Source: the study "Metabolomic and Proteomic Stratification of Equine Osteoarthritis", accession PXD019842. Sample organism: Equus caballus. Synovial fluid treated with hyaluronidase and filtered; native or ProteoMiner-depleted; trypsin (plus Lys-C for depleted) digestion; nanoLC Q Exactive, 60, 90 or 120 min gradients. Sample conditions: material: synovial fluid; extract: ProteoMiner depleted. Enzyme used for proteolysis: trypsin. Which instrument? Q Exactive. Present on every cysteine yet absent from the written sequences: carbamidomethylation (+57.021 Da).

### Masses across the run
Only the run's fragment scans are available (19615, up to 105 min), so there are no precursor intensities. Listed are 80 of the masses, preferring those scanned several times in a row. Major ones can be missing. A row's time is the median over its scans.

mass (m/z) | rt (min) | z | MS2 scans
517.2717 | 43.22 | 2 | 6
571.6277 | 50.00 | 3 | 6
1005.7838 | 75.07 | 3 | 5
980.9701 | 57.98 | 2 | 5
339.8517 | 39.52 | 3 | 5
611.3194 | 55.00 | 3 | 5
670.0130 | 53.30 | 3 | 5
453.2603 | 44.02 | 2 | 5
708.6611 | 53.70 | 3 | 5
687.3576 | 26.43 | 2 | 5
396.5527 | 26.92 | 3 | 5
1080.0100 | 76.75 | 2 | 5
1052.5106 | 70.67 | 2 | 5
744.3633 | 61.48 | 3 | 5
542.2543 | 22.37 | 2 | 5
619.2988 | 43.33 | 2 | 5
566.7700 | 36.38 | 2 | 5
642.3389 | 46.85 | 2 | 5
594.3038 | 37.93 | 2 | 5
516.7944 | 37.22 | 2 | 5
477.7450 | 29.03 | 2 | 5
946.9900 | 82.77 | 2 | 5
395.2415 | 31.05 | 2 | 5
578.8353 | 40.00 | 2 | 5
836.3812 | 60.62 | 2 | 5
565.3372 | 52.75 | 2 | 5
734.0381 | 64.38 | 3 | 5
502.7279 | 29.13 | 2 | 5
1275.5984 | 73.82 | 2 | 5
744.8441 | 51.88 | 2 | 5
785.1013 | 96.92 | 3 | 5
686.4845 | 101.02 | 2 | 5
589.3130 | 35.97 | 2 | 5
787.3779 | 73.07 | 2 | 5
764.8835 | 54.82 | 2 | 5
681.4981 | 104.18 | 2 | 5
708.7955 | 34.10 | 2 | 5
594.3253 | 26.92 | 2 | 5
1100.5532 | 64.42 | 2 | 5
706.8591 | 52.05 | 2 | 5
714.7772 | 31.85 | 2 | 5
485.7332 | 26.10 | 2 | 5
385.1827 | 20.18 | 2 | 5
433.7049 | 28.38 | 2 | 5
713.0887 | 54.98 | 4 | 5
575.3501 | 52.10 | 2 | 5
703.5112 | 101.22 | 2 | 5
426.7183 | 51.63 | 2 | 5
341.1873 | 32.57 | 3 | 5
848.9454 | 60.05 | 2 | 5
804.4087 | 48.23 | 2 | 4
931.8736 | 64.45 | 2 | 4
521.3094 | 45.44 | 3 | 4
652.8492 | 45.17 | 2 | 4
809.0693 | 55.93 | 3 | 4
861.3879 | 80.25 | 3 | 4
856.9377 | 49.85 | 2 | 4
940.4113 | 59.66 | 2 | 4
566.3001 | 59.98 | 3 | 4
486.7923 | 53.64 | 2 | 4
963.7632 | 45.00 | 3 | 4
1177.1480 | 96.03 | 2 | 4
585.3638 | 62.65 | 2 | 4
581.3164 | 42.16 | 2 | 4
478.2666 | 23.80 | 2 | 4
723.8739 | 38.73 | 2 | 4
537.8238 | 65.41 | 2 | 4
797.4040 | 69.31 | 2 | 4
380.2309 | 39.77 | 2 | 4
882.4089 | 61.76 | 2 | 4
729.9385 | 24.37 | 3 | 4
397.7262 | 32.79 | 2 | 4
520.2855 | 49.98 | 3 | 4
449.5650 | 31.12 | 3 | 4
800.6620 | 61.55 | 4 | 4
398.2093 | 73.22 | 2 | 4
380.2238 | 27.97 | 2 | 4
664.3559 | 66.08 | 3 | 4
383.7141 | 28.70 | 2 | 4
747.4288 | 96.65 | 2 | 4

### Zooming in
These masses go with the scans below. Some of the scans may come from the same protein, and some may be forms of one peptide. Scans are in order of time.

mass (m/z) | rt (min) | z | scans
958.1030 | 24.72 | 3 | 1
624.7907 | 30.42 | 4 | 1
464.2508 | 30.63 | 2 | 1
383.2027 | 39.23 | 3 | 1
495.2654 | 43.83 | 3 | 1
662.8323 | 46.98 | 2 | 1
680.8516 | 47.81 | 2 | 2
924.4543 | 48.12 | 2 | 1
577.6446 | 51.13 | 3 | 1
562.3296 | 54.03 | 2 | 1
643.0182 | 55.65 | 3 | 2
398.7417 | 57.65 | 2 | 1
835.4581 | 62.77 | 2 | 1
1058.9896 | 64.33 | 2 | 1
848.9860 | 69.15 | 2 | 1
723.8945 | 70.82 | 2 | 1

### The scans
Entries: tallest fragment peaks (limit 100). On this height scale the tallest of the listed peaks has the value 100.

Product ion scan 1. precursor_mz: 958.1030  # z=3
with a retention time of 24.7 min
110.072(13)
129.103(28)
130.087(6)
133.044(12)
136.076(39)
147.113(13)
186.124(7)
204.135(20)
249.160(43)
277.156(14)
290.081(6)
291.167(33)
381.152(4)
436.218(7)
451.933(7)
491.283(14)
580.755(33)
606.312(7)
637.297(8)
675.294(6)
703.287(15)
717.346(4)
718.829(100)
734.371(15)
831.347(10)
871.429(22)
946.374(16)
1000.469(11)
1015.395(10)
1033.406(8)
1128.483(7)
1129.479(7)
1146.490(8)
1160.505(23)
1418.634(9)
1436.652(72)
Candidate: QGLALCTLGCMGSSEMCRDLAGEVEK [0.20]; or NPCEDSFLPDTEGHTYVAFIRM[+15.9949]EK [0.05]
Another sequence also explains some of the peaks.
Protein: AP-1 complex subunit gamma (AP1G1, F7BJ30), if the peptide is right
Fragment matches (best match): y1-H2O 129.10, y1-NH3 130.09, Imm-C(cam) 133.04, y1 147.11, y12^2 718.83, b14-H2O 1418.63, b14 1436.65

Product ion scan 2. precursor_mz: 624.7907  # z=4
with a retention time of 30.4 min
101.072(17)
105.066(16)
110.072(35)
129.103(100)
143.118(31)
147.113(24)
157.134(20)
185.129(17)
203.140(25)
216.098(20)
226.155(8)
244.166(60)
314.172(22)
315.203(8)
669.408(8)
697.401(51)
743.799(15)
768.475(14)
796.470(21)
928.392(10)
Candidate: AVGRLEAVSQSSDMHCGHGDSAPK [0.90]
Protein: Adenylyl cyclase-associated protein (A0A9L0R5P4)
Fragment matches: Imm-Q 101.07, Imm-H 110.07, y1-H2O 129.10, a2 143.12, y1 147.11, internal SQ 216.10, y2-H2O 226.16, y2 244.17, internal LEA 314.17, y3 315.20, a7 669.41, b7 697.40, a8 768.48, b8 796.47, y9 928.39

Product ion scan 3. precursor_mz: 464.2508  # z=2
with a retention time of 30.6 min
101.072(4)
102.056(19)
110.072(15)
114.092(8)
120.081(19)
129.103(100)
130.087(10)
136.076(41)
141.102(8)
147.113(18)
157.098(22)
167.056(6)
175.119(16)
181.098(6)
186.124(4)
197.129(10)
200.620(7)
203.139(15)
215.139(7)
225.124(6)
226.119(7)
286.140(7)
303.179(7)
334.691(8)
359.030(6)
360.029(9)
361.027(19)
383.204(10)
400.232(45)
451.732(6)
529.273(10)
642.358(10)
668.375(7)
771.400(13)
Candidate: GVELEPGAR [0.99]
Protein: Collagen alpha-1(XVIII) chain (COL18A1, F6XNR9)
Fragment matches: Imm-E 102.06, a2 129.10, b2 157.10, y1 175.12, y4^2 200.62, internal PGA 226.12, b3 286.14, y3 303.18, y4-NH3 383.20, y4 400.23, y5 529.27, y6 642.36, y7 771.40

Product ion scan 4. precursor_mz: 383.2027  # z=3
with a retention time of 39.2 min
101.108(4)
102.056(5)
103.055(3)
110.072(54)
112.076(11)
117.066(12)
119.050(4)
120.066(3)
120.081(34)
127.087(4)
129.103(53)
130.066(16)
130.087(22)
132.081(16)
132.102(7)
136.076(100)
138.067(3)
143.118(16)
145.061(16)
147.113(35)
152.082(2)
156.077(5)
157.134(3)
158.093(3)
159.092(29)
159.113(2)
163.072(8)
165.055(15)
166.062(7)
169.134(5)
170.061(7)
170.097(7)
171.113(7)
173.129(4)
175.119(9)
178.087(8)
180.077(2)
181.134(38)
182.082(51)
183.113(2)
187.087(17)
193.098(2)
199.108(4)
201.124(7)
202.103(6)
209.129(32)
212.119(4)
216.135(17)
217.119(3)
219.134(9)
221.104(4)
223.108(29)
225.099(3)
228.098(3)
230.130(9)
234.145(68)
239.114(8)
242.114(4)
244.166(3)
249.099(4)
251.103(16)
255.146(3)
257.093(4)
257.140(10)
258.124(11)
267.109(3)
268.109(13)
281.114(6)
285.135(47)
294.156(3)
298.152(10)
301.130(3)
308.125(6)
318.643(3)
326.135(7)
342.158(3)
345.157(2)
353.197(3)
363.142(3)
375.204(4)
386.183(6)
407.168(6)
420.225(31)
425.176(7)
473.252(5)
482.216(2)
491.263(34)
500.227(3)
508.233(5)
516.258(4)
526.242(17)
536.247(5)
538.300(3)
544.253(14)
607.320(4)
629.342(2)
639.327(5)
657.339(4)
Candidate: FHTTGLAWSK [0.99]
Protein: Adenylyl cyclase-associated protein (A0A9L0R5P4)
Fragment matches: Imm-K 101.11, Imm-H 110.07, Imm-F 120.08, y1-H2O 129.10, y1-NH3 130.09, y1 147.11, Imm-W 159.09, y3-NH3^2 202.10, y2-H2O 216.14, y2-NH3 217.12, y2 234.15, a2 257.14, b2 285.14, internal AWS 345.16, b3 386.18, y3 420.23, y4-H2O 473.25, y4 491.26, a5 516.26, b5-H2O 526.24, b5 544.25, a6 629.34, b6-H2O 639.33, b6 657.34

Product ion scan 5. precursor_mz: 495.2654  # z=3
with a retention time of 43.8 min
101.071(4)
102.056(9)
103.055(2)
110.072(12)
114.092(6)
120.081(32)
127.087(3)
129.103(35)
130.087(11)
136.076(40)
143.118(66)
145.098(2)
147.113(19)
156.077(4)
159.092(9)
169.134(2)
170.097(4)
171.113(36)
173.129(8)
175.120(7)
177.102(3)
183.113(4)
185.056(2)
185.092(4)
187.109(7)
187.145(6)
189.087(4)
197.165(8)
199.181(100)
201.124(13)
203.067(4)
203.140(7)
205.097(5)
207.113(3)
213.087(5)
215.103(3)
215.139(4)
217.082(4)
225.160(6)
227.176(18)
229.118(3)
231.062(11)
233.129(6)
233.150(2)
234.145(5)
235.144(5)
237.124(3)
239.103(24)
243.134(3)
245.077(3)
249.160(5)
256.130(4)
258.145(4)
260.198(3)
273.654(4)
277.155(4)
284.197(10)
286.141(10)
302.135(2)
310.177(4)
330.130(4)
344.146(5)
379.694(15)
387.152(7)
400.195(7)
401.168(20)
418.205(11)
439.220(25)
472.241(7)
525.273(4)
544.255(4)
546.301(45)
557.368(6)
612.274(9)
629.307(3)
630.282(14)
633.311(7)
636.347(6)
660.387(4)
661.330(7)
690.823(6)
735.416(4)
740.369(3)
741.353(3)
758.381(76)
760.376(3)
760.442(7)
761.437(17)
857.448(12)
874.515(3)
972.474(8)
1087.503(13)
Candidate: LIGIDDVPDARGDK [0.99]
Protein: DAB adaptor protein 2 (DAB2, A0A9L0RRQ4)
Fragment matches: y1-H2O 129.10, y1-NH3 130.09, y1 147.11, a2 199.18, b2 227.18, y5^2 273.65, b3 284.20, internal GID 286.14, y3-NH3 302.14, internal DDV 330.13, internal IDD 344.15, y7^2 379.69, internal DARG 400.20, internal GIDD 401.17, y10^2 544.26, y5 546.30, internal PDARGD 612.27, y12^2 629.31, y6 661.33, y7-H2O 740.37, y7-NH3 741.35, y7 758.38, y8 857.45, y9 972.47, y10 1087.50

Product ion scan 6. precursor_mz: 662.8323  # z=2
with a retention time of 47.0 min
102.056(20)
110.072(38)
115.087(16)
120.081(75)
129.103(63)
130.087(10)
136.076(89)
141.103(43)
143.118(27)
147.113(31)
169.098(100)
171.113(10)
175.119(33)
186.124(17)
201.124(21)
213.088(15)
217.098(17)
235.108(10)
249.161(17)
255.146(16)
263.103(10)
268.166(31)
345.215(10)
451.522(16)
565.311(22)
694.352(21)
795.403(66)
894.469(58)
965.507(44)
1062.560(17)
Candidate: FDPAVTEYVQR [0.99]
Protein: Fructose-1,6-bisphosphatase 1 (FBP1, A0A3Q2H071)
Fragment matches: Imm-E 102.06, Imm-F 120.08, Imm-Y 136.08, internal PA-CO 141.10, internal AV-CO 143.12, internal PA 169.10, internal AV 171.11, y1 175.12, internal VT 201.12, internal DP 213.09, a2 235.11, b2 263.10, internal PAV 268.17, y4 565.31, y5 694.35, y6 795.40, y7 894.47, y8 965.51, y9 1062.56

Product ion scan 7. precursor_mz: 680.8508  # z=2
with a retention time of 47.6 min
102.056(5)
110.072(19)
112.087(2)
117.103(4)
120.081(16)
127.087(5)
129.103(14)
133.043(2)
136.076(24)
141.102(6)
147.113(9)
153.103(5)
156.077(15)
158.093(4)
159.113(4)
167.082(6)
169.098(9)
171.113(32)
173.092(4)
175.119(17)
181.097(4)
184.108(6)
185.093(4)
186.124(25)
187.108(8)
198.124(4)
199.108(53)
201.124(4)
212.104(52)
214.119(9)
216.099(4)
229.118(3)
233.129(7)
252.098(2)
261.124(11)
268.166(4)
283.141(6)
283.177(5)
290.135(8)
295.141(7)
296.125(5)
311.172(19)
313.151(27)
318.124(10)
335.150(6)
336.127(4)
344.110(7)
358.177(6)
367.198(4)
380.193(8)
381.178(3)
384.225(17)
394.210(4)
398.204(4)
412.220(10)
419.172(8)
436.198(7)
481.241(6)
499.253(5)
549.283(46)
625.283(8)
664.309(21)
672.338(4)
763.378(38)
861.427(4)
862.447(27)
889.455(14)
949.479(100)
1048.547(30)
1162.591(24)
Candidate: TPNVSVVDLTCR [0.99]
Protein: Glyceraldehyde-3-phosphate dehydrogenase (GAPDH, A0A9L0SCR2)
Fragment matches: Imm-R-NH3 112.09, Imm-C(cam) 133.04, y1-NH3 158.09, internal VS-CO 159.11, internal VS-H2O 169.10, a2 171.11, y1 175.12, b2-H2O 181.10, internal PN-CO 184.11, internal NV-CO 186.12, internal VS 187.11, b2 199.11, internal DL-CO 201.12, internal PN 212.10, internal NV 214.12, internal DL 229.12, b3-H2O 295.14, b3-NH3 296.13, internal PNV 311.17, b3 313.15, y2-NH3 318.12, y2 335.15, a4 384.23, b4-H2O 394.21, internal PNVS 398.20, b4 412.22, y3-NH3 419.17, y3 436.20, b5-H2O 481.24, b5 499.25, y4 549.28, y5 664.31, prec-NH3^2 672.34, y6 763.38, y7 862.45, y8 949.48, y9 1048.55, y10 1162.59

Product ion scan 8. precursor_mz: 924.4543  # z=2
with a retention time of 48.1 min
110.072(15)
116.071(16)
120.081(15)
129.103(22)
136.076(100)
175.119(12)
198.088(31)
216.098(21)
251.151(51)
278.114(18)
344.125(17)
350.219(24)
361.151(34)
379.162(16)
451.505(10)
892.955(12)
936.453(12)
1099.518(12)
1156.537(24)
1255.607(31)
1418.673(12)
Candidate: LHVTQQDNYGVYNTVP [0.99]
Protein: Neutrophil cytosol factor 4 (NCF4, A0A3Q2HP23)
Fragment matches: Imm-H 110.07, y1 116.07, Imm-Y 136.08, internal NT-H2O 198.09, internal NT 216.10, b2 251.15, internal NY 278.11, b3 350.22, internal YNT-H2O 361.15, internal YNT 379.16, b8 936.45, b9 1099.52, b10 1156.54, b11 1255.61, b12 1418.67

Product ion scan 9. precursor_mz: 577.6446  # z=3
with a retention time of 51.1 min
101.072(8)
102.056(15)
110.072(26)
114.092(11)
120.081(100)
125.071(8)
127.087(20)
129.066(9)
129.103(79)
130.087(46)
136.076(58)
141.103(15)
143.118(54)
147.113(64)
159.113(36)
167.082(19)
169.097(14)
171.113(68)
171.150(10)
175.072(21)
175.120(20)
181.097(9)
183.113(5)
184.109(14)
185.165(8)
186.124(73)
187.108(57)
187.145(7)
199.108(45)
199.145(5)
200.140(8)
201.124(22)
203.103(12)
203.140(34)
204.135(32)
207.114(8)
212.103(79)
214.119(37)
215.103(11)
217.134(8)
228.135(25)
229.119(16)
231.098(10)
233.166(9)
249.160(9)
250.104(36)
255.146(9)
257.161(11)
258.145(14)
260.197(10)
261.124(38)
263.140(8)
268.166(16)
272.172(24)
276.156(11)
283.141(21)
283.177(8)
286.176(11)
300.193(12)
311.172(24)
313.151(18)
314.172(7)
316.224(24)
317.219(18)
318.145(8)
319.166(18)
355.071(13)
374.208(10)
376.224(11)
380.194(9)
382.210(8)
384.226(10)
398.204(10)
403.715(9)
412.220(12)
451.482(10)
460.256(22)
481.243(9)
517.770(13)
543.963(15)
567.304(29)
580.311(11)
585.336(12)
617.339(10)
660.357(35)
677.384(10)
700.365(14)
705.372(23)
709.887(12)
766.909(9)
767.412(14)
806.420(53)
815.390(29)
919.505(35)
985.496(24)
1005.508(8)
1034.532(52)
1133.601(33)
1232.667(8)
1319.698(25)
Compared with scan 7, this peptide measures about 370.22 Da heavier. Shared peaks include scan 7's b2, b3 and b4. Shifted by that mass: scan 7's y2 to 705.37 (y5 here), y3 to 806.42 (y6 here), y4 to 919.51 (y7 here), y5 to 1034.53 (y8 here), y6 to 1133.60 (y9 here).
Candidate: TPNVSVVDLTCRLEK [0.99]
Protein: Glyceraldehyde-3-phosphate dehydrogenase (GAPDH, A0A9L0SCR2)
Fragment matches: Imm-E 102.06, y1-H2O 129.10, y1-NH3 130.09, y1 147.11, a2 171.11, b2-H2O 181.10, b2 199.11, y2-H2O 258.15, internal VSV-H2O 268.17, y2 276.16, internal VSV 286.18, internal PNV 311.17, b3 313.15, internal VVD 314.17, a4 384.23, internal PNVS 398.20, y6^2 403.72, b4 412.22, y7^2 460.26, b5-H2O 481.24, y8^2 517.77, y14^3 543.96, y9^2 567.30, b6-H2O 580.31, y11^2 660.36, y5 705.37, y12^2 709.89, y13^2 766.91, y13^2 iso1 767.41, y6 806.42, y7 919.51, y8 1034.53, y9 1133.60, y10 1232.67, y11 1319.70

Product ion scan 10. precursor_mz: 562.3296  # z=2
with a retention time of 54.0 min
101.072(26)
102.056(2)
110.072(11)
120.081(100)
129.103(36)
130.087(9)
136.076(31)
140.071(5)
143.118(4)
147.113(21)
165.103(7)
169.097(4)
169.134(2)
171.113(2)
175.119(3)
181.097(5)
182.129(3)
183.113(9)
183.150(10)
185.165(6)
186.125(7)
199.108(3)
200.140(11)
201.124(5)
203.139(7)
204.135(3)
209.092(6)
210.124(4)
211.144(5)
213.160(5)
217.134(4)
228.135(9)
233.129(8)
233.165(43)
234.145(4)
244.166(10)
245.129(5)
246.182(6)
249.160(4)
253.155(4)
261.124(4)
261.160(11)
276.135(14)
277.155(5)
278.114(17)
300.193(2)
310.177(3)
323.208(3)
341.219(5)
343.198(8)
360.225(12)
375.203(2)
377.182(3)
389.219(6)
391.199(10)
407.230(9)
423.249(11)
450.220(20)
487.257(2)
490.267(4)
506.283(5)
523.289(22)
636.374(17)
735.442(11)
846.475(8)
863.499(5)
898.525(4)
Candidate: LFQVIYNVK [0.99]
Protein: DAB adaptor protein 2 (DAB2, A0A9L0RRQ4)
Fragment matches: Imm-Q 101.07, Imm-F 120.08, y1-H2O 129.10, y1-NH3 130.09, Imm-Y 136.08, y1 147.11, internal VI-CO 185.17, internal QV-CO 200.14, internal VI 213.16, internal QV 228.14, a2 233.17, y2 246.18, internal IY-CO 249.16, b2 261.16, internal FQ 276.14, internal IY 277.16, internal YN 278.11, y5-NH3^2 310.18, internal QVI 341.22, y3-NH3 343.20, y3 360.23, internal FQV 375.20, internal YNV 377.18, b3 389.22, internal IYN 391.20, internal VIYN 490.27, y4 523.29, y5 636.37, y6 735.44, y7-NH3 846.48, y7 863.50

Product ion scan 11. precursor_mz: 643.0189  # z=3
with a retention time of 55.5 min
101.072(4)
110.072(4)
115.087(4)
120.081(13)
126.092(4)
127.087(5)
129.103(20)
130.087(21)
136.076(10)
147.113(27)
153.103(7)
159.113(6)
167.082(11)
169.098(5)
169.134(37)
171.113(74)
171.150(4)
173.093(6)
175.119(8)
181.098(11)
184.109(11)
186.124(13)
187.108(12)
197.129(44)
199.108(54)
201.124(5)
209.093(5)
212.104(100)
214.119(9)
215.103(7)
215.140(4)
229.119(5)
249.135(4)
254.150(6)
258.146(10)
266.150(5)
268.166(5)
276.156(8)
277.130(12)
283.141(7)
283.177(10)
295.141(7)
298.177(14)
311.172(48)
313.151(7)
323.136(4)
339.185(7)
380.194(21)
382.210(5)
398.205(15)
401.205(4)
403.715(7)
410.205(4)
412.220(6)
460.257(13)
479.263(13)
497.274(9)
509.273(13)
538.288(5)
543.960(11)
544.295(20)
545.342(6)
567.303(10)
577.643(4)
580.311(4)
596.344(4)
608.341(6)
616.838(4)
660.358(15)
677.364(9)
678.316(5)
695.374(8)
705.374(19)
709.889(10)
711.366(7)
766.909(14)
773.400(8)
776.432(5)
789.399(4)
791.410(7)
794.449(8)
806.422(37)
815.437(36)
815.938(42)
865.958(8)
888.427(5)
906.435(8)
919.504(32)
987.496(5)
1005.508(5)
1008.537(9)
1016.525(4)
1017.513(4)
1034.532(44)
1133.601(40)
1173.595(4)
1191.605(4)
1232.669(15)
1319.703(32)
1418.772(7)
Compared with scan 9, the neutral mass is about 196.12 Da heavier. Recurring here: scan 9's y9, y9^2, y10, y11, y11^2, y12^2, y13^2 and y14^3. Moved by the same mass: that scan's b3 to 509.27 (b5 here), b4 to 608.34 (b6 here).
Candidate: VPTPNVSVVDLTCRLEK [0.99]
Protein: Glyceraldehyde-3-phosphate dehydrogenase (GAPDH, A0A9L0SCR2)
Fragment matches: y1-H2O 129.10, y1-NH3 130.09, y1 147.11, internal VS-CO 159.11, internal VS-H2O 169.10, a2 169.13, internal PT-CO 171.11, internal PT-H2O 181.10, internal PN-CO 184.11, internal NV-CO 186.12, internal VS 187.11, b2 197.13, internal PT 199.11, internal DL-CO 201.12, internal PN 212.10, internal NV 214.12, internal VD 215.10, internal LT 215.14, internal DL 229.12, y2-H2O 258.15, y2 276.16, internal TPN-H2O 295.14, b3 298.18, internal PNV 311.17, internal TPN 313.15, internal PNVS 398.21, internal SVVD 401.21, y6^2 403.72, internal PTPN 410.21, internal TPNV 412.22, y7^2 460.26, internal PNVSV 497.27, b5 509.27, y14^3 543.96, y14^3 iso1 544.30, y4 545.34, y9^2 567.30, y15^3 577.64, internal PNVSVV 596.34, b6 608.34, y10^2 616.84, y11^2 660.36, b7-H2O 677.36, b7 695.37, y5 705.37, y12^2 709.89, y13^2 766.91, b8-H2O 776.43, y6-NH3 789.40, b8 794.45, y6 806.42, y14^2 815.44, y14^2 iso1 815.94, y15^2 865.96, y7 919.50, b10 1008.54, y8-H2O 1016.53, y8-NH3 1017.51, y8 1034.53, y9 1133.60, y10 1232.67, y11 1319.70, y12 1418.77

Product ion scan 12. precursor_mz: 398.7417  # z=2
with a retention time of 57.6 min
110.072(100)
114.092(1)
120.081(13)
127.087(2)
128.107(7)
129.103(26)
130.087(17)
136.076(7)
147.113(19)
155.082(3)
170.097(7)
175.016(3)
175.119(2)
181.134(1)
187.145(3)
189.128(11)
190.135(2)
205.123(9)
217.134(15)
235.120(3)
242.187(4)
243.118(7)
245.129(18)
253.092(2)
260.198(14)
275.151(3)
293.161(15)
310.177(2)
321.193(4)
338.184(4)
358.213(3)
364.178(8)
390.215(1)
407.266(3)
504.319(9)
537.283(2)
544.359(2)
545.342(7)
Candidate: KGFGFIK [0.90]
Protein: Splicing factor proline and glutamine rich (SFPQ, A0A3Q2H6E4)
Fragment matches: Imm-F 120.08, y1-H2O 129.10, y1-NH3 130.09, y1 147.11, y2-H2O 242.19, y2 260.20, b4 390.22, y3 407.27, b5 537.28

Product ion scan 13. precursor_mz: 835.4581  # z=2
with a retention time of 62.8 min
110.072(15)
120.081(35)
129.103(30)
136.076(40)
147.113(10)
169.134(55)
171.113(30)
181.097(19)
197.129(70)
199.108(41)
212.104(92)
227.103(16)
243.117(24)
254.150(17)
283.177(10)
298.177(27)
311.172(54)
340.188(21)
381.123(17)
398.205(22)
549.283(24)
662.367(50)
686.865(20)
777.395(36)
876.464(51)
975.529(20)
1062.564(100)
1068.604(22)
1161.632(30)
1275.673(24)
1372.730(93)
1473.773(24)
Against scan 11, this peptide measures about 257.13 Da lighter. Shared peaks include scan 11's b2 and b3. Moved by the same mass: that scan's y6 to 549.28 (y4 here), y7 to 662.37 (y5 here), y8 to 777.40 (y6 here), y9 to 876.46 (y7 here), y10 to 975.53 (y8 here).
Candidate: VPTPNVSVVDLTCRL [0.99]
Protein: Glyceraldehyde-3-phosphate dehydrogenase (GAPDH, A0A9L0SCR2)
Fragment matches: a2 169.13, internal PT-CO 171.11, internal PT-H2O 181.10, b2 197.13, internal PT 199.11, internal PN 212.10, b3 298.18, internal PNV 311.17, internal PNVS 398.21, y4 549.28, y5 662.37, y12^2 686.87, y6 777.40, y7 876.46, y8 975.53, y9 1062.56, y10 1161.63, y11 1275.67, y12 1372.73, y13 1473.77

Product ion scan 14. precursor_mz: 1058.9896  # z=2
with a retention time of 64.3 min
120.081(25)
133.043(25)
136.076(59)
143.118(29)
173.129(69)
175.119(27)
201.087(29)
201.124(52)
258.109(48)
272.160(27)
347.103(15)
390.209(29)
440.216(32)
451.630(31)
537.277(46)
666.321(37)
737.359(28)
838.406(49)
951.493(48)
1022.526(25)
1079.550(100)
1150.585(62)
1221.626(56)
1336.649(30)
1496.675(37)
Candidate: SLAEGYCDAAGALTAEFSQR [0.99]
Protein: Glutathione S-transferase LANCL1 (LANCL1, A0A9L0RH61)
Fragment matches: Imm-F 120.08, Imm-C(cam) 133.04, Imm-Y 136.08, a2 173.13, y1 175.12, internal AE 201.09, b2 201.12, internal AEG 258.11, b3 272.16, internal CDA 347.10, y3 390.21, b5-H2O 440.22, y4 537.28, y5 666.32, y6 737.36, y7 838.41, y8 951.49, y9 1022.53, y10 1079.55, y11 1150.59, y12 1221.63, y13 1336.65, y14 1496.68

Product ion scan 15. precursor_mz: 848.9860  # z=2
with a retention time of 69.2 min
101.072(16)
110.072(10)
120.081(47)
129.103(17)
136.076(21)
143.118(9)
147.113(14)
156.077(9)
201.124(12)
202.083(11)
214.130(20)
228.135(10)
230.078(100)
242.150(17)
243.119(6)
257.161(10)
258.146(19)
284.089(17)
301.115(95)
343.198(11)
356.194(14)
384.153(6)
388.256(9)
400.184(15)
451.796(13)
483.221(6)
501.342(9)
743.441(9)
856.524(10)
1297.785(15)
Candidate: NDAVTIQVLNQLIQK [0.99]
Protein: Vacuolar protein sorting-associated protein 35 (VPS35, F6RC09)
Fragment matches: Imm-Q 101.07, y1-H2O 129.10, y1 147.11, internal VT 201.12, a2 202.08, internal QV 228.14, b2 230.08, internal IQ 242.15, y2-H2O 257.16, y2-NH3 258.15, b3-NH3 284.09, b3 301.12, internal TIQ 343.20, internal LNQ 356.19, y3 388.26, b4 400.18, b5-H2O 483.22, y4 501.34, y6 743.44, y7 856.52, y11 1297.79

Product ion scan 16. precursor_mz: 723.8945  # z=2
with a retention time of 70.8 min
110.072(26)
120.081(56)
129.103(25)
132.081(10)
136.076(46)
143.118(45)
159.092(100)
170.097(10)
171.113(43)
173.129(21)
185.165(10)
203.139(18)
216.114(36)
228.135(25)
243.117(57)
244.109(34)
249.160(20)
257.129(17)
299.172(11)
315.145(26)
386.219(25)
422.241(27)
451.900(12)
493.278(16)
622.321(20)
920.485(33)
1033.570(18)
Candidate: VAGWINALEAFQK [0.99]
Protein: Cytosolic non-specific dipeptidase (CNDP2, F7B5P1)
Fragment matches: Imm-F 120.08, y1-H2O 129.10, a2 143.12, Imm-W 159.09, b2 171.11, internal GW-CO 216.11, b3 228.14, internal GW 244.11, internal INA 299.17, internal AGW 315.15, y3 422.24, y4 493.28, y5 622.32, y8 920.49, y9 1033.57

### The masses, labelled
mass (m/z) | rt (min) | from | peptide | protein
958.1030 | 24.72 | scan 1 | QGLALCTLGCMGSSEMCRDLAGEVEK (only a guess) | AP1G1, if the peptide is right
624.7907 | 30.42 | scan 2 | AVGRLEAVSQSSDMHCGHGDSAPK | Adenylyl cyclase-associated protein (A0A9L0R5P4)
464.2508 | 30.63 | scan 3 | GVELEPGAR | COL18A1
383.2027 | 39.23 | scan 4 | FHTTGLAWSK | Adenylyl cyclase-associated protein (A0A9L0R5P4)
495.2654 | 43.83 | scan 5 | LIGIDDVPDARGDK | DAB2
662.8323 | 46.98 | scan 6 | FDPAVTEYVQR | FBP1
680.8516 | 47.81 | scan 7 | TPNVSVVDLTCR | GAPDH
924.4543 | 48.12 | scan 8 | LHVTQQDNYGVYNTVP | NCF4
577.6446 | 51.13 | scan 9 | TPNVSVVDLTCRLEK | GAPDH
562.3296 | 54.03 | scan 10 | LFQVIYNVK | DAB2
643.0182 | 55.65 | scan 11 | VPTPNVSVVDLTCRLEK | GAPDH
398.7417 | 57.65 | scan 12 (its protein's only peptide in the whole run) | KGFGFIK | SFPQ (rests on one peptide)
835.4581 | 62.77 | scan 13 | VPTPNVSVVDLTCRL | GAPDH
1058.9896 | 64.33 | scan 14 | SLAEGYCDAAGALTAEFSQR | LANCL1
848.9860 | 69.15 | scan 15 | NDAVTIQVLNQLIQK | VPS35
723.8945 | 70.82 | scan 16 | VAGWINALEAFQK | CNDP2

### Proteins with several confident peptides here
- Scans 2 and 4: 2 peptides of Adenylyl cyclase-associated protein (A0A9L0R5P4). These scans cover residues 31-54 and 217-226 of its 492 residues.
- Scans 5 and 10: 2 peptides of DAB adaptor protein 2 (DAB2, A0A9L0RRQ4). These scans cover residues 90-103 and 201-209 of its 801 residues.
- Scans 7, 9, 11 and 13: 4 peptides of Glyceraldehyde-3-phosphate dehydrogenase (GAPDH, A0A9L0SCR2). These scans cover residues 247-263 of its 347 residues.